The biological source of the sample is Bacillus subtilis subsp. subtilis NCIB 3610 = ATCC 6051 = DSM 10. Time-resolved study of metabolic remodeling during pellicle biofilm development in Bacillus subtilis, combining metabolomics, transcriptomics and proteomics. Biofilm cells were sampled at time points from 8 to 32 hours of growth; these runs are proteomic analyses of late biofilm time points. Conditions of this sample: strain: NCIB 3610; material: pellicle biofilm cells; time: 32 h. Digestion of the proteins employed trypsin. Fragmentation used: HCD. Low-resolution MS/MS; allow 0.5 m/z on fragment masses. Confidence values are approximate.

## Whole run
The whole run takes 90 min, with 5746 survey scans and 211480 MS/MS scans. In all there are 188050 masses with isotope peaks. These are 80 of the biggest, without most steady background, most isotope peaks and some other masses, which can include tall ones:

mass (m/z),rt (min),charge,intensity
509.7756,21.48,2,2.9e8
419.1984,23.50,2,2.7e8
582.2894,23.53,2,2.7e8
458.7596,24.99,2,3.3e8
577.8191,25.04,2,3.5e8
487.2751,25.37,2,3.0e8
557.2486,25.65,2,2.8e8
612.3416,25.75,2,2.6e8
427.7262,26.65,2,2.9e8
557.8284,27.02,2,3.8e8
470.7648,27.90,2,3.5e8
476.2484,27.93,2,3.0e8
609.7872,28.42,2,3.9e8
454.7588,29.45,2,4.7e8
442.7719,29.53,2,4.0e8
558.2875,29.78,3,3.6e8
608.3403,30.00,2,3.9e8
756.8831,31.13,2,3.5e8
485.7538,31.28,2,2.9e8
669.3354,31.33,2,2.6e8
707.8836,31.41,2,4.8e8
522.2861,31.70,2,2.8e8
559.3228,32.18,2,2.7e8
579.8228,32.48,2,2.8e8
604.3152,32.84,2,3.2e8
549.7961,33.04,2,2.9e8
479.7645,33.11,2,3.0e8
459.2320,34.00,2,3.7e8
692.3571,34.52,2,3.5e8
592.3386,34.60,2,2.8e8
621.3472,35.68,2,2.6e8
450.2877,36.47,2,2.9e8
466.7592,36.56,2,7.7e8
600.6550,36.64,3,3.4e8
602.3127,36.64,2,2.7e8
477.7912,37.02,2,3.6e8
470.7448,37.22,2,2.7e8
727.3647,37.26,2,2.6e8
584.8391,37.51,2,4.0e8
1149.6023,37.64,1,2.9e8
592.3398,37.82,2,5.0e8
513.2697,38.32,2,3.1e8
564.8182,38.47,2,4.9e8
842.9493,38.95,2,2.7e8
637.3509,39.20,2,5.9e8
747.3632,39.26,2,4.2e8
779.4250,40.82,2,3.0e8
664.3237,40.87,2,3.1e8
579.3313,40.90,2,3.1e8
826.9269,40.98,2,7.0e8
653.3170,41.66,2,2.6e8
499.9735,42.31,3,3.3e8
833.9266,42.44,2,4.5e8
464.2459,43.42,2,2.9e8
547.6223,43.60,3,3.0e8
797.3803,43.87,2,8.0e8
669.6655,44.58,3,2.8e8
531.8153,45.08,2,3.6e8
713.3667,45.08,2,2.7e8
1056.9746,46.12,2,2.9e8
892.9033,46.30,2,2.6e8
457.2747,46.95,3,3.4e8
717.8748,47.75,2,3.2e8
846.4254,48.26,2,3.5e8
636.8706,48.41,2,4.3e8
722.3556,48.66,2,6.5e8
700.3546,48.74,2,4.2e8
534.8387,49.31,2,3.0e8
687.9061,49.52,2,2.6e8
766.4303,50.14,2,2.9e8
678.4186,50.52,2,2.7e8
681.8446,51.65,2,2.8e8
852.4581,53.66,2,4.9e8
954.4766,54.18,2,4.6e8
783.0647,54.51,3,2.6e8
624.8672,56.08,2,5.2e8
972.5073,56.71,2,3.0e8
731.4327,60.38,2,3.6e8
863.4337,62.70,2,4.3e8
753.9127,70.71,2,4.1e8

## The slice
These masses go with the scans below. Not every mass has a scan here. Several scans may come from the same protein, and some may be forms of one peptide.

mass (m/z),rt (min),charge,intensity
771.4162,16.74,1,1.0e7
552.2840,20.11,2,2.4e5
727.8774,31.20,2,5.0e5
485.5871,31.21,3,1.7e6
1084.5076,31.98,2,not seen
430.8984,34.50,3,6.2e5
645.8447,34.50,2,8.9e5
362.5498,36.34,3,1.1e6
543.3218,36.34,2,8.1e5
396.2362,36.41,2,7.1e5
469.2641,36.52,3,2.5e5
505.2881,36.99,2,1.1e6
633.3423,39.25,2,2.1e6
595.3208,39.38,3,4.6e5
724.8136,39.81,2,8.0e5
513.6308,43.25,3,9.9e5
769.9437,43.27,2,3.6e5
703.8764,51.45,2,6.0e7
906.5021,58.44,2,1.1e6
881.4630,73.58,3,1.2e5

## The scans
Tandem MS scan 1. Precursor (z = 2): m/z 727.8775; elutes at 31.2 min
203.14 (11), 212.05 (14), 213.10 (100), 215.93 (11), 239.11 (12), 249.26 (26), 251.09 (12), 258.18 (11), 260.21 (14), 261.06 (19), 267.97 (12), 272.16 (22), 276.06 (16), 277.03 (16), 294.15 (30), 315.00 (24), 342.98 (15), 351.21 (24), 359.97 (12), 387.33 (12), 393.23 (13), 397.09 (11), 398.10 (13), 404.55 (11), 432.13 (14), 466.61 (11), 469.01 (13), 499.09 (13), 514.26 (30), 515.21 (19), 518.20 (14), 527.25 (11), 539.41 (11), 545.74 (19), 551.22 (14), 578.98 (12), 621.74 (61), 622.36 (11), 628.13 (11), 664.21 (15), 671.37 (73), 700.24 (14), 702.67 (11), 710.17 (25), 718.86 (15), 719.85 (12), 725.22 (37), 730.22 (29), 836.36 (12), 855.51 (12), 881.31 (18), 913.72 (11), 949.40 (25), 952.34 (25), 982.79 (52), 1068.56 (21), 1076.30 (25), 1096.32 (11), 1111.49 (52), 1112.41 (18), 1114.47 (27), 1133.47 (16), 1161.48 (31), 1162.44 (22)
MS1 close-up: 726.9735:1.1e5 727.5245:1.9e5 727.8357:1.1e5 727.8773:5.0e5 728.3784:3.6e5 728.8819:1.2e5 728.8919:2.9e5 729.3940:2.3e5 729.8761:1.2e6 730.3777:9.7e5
Proposed peptides:
* IVMETRPNYGFK, 99%
Source protein: Probable licABCH operon regulator (licR, P46321)
Ion assignments: b(2) 213.10, y(11)++ 671.37, y(10)++ 621.74, y(8) 982.79, y(9) 1111.49, y(6) 725.22, b(10) 1161.48, y(2) 294.15, y(4) 514.26, b(6) 730.22, y(3) 351.21, b(10) isotope 1162.44, y(7) 881.31, y(9) isotope 1112.41, y(2)-H2O 276.06, parent-H2O++ 718.86, y(5) 628.13

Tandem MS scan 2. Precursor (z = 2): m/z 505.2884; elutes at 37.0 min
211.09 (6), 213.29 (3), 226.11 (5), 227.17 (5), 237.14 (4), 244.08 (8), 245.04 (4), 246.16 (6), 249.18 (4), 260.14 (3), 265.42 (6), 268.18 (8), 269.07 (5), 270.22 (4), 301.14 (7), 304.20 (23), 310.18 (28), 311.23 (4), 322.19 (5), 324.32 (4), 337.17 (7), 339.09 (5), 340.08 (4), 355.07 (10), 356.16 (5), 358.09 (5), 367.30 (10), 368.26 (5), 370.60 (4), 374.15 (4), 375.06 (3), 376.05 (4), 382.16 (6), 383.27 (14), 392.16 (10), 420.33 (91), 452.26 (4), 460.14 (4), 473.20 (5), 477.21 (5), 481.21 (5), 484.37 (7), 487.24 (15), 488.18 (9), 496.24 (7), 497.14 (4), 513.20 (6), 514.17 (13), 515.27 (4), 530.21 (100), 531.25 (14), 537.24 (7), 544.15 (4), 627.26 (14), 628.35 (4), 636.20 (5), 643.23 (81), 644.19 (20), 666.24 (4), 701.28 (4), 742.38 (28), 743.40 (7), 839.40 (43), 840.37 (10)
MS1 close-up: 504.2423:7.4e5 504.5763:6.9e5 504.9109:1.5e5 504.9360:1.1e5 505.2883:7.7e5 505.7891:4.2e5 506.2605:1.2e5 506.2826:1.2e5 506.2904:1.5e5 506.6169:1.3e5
Proposed peptides:
* GLPVLPEER, 99%
Source protein: Probable licABCH operon regulator (licR, P46321)
Ion assignments: y(4) 530.21, y(7)++ 420.33, y(5) 643.23, y(7) 839.40, y(6) 742.38, y(2) 304.20, y(5) isotope 644.19, y(4) isotope 531.25, b(4) 367.30, y(7) isotope 840.37, b(3) 268.18, y(6) isotope 743.40, y(4)-NH3 513.20, a(5) 452.26

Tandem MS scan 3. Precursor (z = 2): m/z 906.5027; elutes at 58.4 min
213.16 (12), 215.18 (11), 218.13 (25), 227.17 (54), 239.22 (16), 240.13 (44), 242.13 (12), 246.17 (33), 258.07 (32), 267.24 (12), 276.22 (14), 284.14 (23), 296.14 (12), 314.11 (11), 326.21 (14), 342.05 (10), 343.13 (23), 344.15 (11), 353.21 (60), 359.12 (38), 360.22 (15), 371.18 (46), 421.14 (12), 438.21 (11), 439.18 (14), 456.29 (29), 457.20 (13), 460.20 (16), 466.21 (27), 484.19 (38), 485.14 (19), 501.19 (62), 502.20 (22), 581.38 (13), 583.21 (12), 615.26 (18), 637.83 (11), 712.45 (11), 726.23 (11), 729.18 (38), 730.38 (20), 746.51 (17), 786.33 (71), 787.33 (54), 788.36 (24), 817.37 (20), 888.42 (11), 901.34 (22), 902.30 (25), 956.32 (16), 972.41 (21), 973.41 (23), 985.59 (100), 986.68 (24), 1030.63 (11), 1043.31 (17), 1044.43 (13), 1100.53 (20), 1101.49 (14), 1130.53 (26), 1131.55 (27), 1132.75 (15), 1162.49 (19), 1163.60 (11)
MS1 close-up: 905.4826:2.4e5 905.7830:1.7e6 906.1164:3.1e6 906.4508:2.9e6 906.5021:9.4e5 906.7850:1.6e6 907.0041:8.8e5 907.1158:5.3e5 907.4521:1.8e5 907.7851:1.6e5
Proposed peptides:
* LLGSILDDPAAMNQLIK, 99%
Source protein: Probable licABCH operon regulator (licR, P46321)
Ion assignments: y(9) 985.59, y(4) 501.19, b(4)-H2O 353.21, b(2) 227.17, b(4) 371.18, b(5) 484.19, a(5) 456.29, b(5)-H2O 466.21, y(9) isotope 986.68, b(3) 284.14, a(4) 343.13, y(4) isotope 502.20, y(10) 1100.53, y(7) 817.37, y(5) 615.26, y(6) 746.51, y(10) isotope 1101.49, y(2)-H2O 242.13, y(8) 888.42, b(7) 712.45

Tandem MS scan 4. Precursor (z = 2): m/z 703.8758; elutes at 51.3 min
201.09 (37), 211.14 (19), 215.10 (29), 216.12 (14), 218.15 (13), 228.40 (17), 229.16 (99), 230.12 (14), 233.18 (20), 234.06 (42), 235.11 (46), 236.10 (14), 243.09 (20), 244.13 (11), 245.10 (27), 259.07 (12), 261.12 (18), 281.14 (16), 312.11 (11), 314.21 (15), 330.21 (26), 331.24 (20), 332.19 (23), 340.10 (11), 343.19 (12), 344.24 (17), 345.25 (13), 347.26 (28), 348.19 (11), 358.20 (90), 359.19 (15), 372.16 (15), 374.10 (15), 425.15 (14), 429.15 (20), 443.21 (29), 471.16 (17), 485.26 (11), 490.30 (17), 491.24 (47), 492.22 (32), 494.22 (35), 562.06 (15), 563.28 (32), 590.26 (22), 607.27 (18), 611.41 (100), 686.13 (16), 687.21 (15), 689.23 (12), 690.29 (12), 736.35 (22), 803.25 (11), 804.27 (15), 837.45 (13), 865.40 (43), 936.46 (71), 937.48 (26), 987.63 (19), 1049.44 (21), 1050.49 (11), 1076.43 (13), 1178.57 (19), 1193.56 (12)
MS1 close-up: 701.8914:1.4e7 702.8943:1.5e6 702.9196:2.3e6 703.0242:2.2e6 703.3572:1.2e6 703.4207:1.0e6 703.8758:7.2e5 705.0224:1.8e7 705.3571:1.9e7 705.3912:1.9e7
Proposed peptides:
* LDELAEELFISK, 99%
Source protein: Probable licABCH operon regulator (licR, P46321)
Ion assignments: b(2) 229.16, b(3) 358.20, y(8) 936.46, y(7) 865.40, y(2) 234.06, a(2) 201.09, y(4) 494.22, a(4) 443.21, y(3) 347.26, a(3) or y(3)-NH3 330.21, y(8) isotope 937.48, y(5)-NH3 or y(10)++ 590.26, y(6) 736.35, y(9) 1049.44, y(10) 1178.57, b(2)-H2O 211.14, y(5) 607.27, b(4) 471.16, b(3) isotope 359.19, b(3)-H2O 340.10, y(9) isotope 1050.49

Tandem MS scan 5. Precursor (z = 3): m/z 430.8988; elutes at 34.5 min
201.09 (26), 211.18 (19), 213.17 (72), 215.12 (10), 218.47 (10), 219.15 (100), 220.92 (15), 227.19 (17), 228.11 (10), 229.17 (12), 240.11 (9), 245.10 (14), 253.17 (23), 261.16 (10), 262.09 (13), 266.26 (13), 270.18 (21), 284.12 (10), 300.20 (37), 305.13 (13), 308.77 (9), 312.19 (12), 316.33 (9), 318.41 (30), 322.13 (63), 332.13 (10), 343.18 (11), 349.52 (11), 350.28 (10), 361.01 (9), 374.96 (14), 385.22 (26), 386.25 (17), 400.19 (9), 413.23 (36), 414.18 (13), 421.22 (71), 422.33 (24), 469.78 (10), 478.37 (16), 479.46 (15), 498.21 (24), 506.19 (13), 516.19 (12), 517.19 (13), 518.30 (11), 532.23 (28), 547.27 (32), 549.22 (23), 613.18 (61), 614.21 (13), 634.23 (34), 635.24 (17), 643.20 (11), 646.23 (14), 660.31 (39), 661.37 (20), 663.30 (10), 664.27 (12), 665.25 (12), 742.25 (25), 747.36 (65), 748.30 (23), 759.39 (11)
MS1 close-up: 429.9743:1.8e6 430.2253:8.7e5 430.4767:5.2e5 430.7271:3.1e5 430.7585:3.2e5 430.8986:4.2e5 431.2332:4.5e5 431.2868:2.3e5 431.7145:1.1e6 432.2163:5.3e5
Proposed peptides:
* LRIDDEQVFR, 99%
Source protein: Probable licABCH operon regulator (licR, P46321)
Ion assignments: y(3) 421.22, y(2) 322.13, b(5) 613.18, y(4)-NH3 532.23, b(6) 742.25, b(4) 498.21, y(3) isotope 422.33, y(4) 549.22, b(2) 270.18, y(2)-NH3 305.13, b(5) isotope 614.21

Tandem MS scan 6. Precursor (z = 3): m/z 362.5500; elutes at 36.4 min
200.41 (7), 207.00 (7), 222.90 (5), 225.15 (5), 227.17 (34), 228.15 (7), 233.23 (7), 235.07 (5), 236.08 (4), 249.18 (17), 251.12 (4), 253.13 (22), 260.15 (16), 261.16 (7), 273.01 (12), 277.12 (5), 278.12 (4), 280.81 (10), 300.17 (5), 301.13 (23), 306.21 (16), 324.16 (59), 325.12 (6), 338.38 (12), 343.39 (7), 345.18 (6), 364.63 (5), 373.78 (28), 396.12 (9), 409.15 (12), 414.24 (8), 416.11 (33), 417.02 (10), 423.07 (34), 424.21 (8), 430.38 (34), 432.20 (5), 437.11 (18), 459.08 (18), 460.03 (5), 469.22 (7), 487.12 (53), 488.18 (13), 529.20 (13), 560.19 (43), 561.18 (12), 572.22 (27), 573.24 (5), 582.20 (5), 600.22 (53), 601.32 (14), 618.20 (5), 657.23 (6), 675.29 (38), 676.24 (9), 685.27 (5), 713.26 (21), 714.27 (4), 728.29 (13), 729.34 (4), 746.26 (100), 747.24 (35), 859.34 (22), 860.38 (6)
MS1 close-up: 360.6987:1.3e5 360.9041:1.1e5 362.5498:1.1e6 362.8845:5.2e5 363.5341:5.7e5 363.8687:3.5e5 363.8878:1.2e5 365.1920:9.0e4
Proposed peptides:
* LLLADHYLK, 99%
Source protein: Probable licABCH operon regulator (licR, P46321)
Ion assignments: y(6) 746.26, y(8)++ 487.12, y(4) 560.19, y(5) 675.29, y(6) isotope 747.24, y(3) 423.07, y(7)++ 430.38, b(2) 227.17, y(6)++ 373.78, y(7) 859.34, y(2) 260.15, y(5)++ 338.38, y(4) isotope 561.18, y(4)++ 280.81, y(5) isotope 676.24, y(3) isotope 424.21, y(7) isotope 860.38

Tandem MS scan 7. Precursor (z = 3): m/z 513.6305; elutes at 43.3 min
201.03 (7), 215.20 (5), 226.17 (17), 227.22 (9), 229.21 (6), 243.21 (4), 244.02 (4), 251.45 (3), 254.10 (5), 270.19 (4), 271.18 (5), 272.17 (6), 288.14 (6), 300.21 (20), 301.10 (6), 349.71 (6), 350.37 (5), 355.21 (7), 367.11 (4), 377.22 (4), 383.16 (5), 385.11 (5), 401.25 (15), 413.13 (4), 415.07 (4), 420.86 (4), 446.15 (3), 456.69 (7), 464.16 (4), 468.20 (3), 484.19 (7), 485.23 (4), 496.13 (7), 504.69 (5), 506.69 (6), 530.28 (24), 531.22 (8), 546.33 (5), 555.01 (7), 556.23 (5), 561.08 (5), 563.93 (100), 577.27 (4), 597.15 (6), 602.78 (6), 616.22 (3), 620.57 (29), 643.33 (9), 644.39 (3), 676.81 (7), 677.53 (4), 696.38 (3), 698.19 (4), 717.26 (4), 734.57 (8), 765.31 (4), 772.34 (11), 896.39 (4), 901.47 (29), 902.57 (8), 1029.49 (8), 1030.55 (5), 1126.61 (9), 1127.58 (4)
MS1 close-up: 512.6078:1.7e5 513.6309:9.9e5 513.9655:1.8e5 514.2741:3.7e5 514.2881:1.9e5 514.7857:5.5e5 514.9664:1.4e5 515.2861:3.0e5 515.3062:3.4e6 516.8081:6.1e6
Proposed peptides:
* ADILPKEEIEIIR, 99%
Source protein: Probable licABCH operon regulator (licR, P46321)
Ion assignments: y(9)++ 563.93, y(7) 901.47, y(10)++ 620.57, y(4) 530.28, b(3) 300.21, y(3) 401.25, y(6) 772.34, y(9) 1126.61, y(5) 643.33, y(12)++ 734.57, y(7) isotope 902.57, y(8) 1029.49, y(4) isotope 531.22, y(2) 288.14, a(3) 272.17, y(8) isotope 1030.55, b(8) 896.39, y(9) isotope 1127.58, y(2)-H2O 270.19, b(4) 413.13, y(5) isotope 644.39

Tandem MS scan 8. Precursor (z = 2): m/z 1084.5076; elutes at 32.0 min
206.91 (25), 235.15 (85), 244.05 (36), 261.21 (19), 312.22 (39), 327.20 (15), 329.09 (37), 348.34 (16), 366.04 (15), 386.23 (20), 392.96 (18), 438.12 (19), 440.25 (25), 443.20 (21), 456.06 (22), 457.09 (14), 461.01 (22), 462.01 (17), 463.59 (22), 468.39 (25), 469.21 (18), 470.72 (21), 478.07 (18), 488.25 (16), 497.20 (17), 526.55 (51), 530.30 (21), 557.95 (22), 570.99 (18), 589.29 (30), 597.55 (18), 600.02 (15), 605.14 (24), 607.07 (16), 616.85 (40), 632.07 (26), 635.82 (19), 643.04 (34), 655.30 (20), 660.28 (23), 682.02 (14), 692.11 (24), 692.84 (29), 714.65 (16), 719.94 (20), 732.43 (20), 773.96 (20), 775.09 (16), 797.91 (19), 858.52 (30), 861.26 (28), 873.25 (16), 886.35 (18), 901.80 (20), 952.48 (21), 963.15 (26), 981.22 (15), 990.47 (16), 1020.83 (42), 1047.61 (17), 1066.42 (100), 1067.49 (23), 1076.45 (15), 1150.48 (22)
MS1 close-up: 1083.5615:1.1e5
Proposed peptides: no confident match

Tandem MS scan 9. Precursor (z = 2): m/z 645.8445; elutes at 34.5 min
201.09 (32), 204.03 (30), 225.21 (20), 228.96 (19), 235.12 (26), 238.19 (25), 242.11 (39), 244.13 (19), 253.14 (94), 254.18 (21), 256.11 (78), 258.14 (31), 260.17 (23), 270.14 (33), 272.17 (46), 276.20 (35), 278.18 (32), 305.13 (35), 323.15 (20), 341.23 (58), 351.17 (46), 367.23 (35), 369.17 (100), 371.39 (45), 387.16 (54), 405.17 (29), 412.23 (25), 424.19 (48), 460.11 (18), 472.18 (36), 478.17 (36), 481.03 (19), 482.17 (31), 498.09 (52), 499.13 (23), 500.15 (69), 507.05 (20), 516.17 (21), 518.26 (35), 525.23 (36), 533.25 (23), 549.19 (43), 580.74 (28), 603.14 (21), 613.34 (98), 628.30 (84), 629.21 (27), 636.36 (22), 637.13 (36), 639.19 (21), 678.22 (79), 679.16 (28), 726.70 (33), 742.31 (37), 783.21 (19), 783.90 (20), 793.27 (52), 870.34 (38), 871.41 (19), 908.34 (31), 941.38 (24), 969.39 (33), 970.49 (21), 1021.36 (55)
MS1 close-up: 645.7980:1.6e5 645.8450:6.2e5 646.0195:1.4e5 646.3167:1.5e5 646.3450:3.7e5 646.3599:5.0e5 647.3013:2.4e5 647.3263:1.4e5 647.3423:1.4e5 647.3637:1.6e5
Same neutral mass as scan 5, at another charge and at about the same time. The peaks in common include that scan's b(2), b(4), b(5), b(6) and y(4).
Proposed peptides:
* LRIDDEQVFR, 99%
Source protein: Probable licABCH operon regulator (licR, P46321)
Ion assignments: b(5) 613.34, y(5) 678.22, y(8) 1021.36, b(4) 498.09, y(6) 793.27, y(4) 549.19, a(2) 242.11, b(7) 870.34, b(6) 742.31, b(2) 270.14, b(8) 969.39, y(7) 908.34, y(5) isotope 679.16, a(8) 941.38, b(4) isotope 499.13, b(8) isotope 970.49, b(7) isotope 871.41, b(4)-NH3 481.03

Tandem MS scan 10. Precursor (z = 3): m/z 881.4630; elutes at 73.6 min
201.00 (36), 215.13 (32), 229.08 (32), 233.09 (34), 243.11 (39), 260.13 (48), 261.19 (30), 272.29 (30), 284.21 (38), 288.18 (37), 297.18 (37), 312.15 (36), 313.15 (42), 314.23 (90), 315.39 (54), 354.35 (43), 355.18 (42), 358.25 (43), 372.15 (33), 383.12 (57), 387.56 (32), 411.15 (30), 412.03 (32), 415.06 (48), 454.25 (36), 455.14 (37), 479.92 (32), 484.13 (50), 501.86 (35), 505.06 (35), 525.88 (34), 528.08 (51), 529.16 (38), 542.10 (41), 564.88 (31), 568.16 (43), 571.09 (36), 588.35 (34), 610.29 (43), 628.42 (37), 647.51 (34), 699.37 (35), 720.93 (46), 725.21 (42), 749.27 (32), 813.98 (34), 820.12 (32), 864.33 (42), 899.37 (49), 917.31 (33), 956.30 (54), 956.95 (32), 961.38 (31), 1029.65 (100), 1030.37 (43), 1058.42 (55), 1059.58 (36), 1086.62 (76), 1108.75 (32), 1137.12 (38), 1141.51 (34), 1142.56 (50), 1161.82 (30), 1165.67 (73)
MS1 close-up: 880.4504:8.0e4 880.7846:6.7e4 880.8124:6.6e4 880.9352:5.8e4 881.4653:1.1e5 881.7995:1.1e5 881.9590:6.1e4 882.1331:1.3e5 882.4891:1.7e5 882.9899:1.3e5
Proposed peptides:
* ANQGTLFLDEIGEISHSMQVALLR, 99%
Source protein: Acetoin dehydrogenase operon transcriptional activator AcoR (acoR, O31551)
Ion assignments: y(18)++ 1029.65, b(3) 314.23, y(17)++ 956.30, y(16)++ 899.37, y(13)++ 720.93, y(2) 288.18, y(6) 699.37, y(10) 1141.51, y(8) 917.31

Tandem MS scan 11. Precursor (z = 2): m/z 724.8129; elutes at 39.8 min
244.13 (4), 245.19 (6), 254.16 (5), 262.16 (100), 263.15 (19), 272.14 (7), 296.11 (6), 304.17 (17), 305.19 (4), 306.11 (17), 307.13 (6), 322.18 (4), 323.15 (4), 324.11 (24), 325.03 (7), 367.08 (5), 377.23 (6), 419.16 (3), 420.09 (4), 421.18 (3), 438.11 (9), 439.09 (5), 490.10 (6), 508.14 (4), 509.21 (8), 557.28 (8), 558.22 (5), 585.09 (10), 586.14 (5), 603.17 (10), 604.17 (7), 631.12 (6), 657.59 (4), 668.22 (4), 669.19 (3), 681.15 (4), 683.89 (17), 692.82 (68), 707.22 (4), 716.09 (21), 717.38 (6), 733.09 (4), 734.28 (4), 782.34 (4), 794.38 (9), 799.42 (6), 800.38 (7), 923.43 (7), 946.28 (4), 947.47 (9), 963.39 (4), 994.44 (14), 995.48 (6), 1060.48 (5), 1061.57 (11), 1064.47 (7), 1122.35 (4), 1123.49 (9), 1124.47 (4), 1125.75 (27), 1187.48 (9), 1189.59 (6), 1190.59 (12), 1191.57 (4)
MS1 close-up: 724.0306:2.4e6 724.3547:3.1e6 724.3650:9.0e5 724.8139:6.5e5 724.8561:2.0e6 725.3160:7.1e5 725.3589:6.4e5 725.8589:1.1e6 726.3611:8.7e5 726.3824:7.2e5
Proposed peptides:
* YC(cam)MAEYIVDER, 99%
Source protein: Probable licABCH operon regulator (licR, P46321)
Ion assignments: b(2) 324.11, parent-H2O++ 716.09, b(2)-H2O 306.11, y(2) 304.17, y(8) 994.44, y(6) 794.38, b(3)-NH3 438.11, y(7) 923.43, y(8) isotope 995.48, a(2) 296.11, b(4)-H2O 508.14, y(3) 419.16

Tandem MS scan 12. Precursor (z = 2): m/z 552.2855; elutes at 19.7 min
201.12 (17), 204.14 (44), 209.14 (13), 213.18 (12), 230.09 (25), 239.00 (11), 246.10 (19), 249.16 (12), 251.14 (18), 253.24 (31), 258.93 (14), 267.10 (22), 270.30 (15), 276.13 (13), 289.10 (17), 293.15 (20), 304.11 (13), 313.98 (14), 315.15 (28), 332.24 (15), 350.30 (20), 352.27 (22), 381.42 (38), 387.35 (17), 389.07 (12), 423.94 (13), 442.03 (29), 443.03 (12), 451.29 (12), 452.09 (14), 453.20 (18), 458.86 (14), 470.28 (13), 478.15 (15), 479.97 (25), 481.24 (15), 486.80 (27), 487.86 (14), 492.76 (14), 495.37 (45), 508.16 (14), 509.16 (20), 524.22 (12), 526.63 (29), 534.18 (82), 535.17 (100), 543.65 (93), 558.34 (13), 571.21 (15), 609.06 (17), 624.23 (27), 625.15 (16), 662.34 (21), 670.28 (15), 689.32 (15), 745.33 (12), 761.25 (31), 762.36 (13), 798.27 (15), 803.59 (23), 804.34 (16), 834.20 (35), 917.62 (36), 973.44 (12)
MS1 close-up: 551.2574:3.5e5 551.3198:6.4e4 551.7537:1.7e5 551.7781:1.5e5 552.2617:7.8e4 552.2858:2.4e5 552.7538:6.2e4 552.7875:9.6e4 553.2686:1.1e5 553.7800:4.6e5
Proposed peptides:
* LRGDEVQMR, 99%
Source protein: Probable licABCH operon regulator (licR, P46321)
Ion assignments: y(7) 834.20, b(4) 442.03, y(4)++ 267.10, y(5) 662.34, b(6) 670.28, b(5) 571.21, b(7) 798.27, b(4) isotope 443.03, y(6)++ 389.07

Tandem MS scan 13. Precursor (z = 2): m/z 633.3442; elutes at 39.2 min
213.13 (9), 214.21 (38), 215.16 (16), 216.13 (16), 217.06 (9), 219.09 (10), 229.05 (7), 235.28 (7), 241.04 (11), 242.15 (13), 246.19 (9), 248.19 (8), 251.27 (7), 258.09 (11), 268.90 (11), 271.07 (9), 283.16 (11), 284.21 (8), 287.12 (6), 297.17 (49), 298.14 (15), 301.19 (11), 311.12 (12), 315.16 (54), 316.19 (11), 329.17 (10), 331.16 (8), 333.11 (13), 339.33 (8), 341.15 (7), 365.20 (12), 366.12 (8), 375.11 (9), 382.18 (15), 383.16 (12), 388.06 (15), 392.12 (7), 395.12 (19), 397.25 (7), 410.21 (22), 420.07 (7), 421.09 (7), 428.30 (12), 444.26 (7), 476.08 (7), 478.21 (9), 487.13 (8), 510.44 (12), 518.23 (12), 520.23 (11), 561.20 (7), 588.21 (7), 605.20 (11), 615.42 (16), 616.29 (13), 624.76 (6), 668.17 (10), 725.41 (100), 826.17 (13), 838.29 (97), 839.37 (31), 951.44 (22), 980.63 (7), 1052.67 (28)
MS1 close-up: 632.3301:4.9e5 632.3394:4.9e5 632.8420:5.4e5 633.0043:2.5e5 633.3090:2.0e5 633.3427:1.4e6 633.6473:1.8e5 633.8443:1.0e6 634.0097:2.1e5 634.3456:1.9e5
Proposed peptides:
* VNTILGGTDFTK, 99%
Source protein: Probable licABCH operon regulator (licR, P46321)
Ion assignments: y(7) 725.41, y(8) 838.29, b(3) 315.16, b(3)-H2O 297.17, b(2) 214.21, y(8) isotope 839.37, y(10) 1052.67, b(4)-H2O 410.21, y(9) 951.44, y(3) 395.12, b(4) 428.30, y(4) 510.44, y(6) 668.17, y(2) 248.19, y(8)++ 420.07, a(3) 287.12

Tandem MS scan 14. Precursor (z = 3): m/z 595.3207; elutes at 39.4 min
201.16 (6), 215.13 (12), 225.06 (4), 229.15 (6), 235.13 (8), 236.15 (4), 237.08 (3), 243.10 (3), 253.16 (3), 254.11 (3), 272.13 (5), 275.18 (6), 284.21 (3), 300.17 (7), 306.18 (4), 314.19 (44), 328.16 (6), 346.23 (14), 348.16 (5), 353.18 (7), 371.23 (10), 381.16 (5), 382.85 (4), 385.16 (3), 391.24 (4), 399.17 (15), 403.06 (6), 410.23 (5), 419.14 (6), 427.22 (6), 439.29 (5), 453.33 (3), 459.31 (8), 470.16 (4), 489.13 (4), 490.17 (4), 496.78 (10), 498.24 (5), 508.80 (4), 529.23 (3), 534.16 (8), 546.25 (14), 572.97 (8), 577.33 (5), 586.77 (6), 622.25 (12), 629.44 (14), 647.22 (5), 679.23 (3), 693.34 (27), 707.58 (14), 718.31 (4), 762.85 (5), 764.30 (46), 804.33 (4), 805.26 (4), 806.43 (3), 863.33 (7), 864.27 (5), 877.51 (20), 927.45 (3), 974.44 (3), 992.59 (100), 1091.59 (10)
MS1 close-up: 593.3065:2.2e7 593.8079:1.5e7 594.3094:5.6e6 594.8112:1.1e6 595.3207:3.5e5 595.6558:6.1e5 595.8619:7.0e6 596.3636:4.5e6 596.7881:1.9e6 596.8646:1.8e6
Proposed peptides:
* ELQGVLSGHGAFVQSVR, 99%
Source protein: Probable licABCH operon regulator (licR, P46321)
Ion assignments: y(14)++ 707.58, y(12)++ 629.44, b(6)-H2O 622.25, a(2) 215.13, b(3) 371.23, y(11)++ 572.97, y(8) 863.33, b(4)-H2O 410.23, y(8) isotope 864.27, y(4) 489.13, b(2) 243.10, y(10)++ 529.23

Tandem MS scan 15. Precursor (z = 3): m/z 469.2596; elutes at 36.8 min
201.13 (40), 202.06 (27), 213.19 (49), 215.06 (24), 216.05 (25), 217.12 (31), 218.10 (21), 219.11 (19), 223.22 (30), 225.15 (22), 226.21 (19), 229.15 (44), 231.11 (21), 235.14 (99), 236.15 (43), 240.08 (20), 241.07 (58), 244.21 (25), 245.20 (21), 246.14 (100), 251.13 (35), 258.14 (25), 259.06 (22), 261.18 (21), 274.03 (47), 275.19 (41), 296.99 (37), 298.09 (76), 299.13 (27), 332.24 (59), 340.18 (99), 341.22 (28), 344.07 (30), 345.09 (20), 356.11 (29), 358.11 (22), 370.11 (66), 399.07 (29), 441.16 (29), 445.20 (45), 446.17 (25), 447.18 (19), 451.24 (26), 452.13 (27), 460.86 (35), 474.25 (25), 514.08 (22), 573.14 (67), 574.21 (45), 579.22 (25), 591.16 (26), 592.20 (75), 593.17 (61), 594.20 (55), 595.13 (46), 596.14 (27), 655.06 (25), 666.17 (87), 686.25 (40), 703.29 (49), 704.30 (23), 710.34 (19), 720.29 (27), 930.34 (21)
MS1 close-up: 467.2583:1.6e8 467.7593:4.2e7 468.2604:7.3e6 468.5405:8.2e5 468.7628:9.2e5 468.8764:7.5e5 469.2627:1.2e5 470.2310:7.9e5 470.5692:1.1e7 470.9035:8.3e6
Proposed peptides:
* SKEEVIQFLGQK, 95%
Source protein: Probable licABCH operon regulator (licR, P46321)
Ion assignments: y(5) 592.20, b(5) 573.14, y(3) 332.24, y(4) 445.20, b(6) 686.25, b(6)++ 344.07, y(4)++ 223.22, y(6) 720.29, b(4) 474.25, b(2) 216.05, y(2)-NH3 258.14

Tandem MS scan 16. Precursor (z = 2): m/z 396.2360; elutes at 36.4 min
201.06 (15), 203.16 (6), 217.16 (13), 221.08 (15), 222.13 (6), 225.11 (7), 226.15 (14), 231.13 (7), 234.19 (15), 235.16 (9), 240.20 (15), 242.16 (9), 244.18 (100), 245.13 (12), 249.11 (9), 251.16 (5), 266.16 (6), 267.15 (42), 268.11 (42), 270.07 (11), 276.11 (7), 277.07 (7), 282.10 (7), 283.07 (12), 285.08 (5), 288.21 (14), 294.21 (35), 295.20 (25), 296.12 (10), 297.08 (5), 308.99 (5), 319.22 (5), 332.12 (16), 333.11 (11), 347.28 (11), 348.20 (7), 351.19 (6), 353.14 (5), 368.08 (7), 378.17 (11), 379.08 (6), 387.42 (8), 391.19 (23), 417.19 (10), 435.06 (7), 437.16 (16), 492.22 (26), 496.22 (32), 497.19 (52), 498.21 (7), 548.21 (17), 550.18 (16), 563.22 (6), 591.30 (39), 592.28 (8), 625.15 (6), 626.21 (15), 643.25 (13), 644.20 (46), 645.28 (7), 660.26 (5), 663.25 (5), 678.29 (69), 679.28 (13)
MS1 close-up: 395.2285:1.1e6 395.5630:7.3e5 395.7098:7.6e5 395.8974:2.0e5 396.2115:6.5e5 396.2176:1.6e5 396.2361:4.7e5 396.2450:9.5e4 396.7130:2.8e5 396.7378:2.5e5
Proposed peptides:
* LSVTFPK, 99%
Source protein: Probable licABCH operon regulator (licR, P46321)
Ion assignments: y(2) 244.18, y(6) 678.29, y(5) 591.30, y(4) 492.22, y(3) 391.19, b(5) 548.21, b(2) 201.06, y(6) isotope 679.28, parent-H2O++ 387.42, y(5) isotope 592.28, b(3)-H2O 282.10, b(6) 645.28, y(6)-H2O 660.26

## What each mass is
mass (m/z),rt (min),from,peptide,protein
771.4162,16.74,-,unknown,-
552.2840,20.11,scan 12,LRGDEVQMR,licR
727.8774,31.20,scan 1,IVMETRPNYGFK,licR
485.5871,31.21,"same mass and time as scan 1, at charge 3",IVMETRPNYGFK,licR
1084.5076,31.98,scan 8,unknown,-
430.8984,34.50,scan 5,LRIDDEQVFR,licR
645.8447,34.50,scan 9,LRIDDEQVFR,licR
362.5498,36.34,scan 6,LLLADHYLK,licR
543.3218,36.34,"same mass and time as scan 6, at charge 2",LLLADHYLK,licR
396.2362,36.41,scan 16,LSVTFPK,licR
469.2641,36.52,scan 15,SKEEVIQFLGQK,licR
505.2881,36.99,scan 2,GLPVLPEER,licR
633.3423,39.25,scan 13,VNTILGGTDFTK,licR
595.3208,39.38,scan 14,ELQGVLSGHGAFVQSVR,licR
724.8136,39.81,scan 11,YC(cam)MAEYIVDER,licR
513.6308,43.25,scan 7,ADILPKEEIEIIR,licR
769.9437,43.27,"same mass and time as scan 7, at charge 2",ADILPKEEIEIIR,licR
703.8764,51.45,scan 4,LDELAEELFISK,licR
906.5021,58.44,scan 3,LLGSILDDPAAMNQLIK,licR
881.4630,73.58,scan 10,ANQGTLFLDEIGEISHSMQVALLR,acoR

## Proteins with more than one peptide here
- Scans 1, 2, 3, 4, 5, 6, 7, 9, 11, 12, 13, 14, 15 and 16: 13 peptides of Probable licABCH operon regulator (licR, P46321). These scans cover residues 42-58, 64-73, 85-93, 101-121, 140-171, 182-194, 263-269, 474-485, 514-525 and 608-624 of its 641 residues.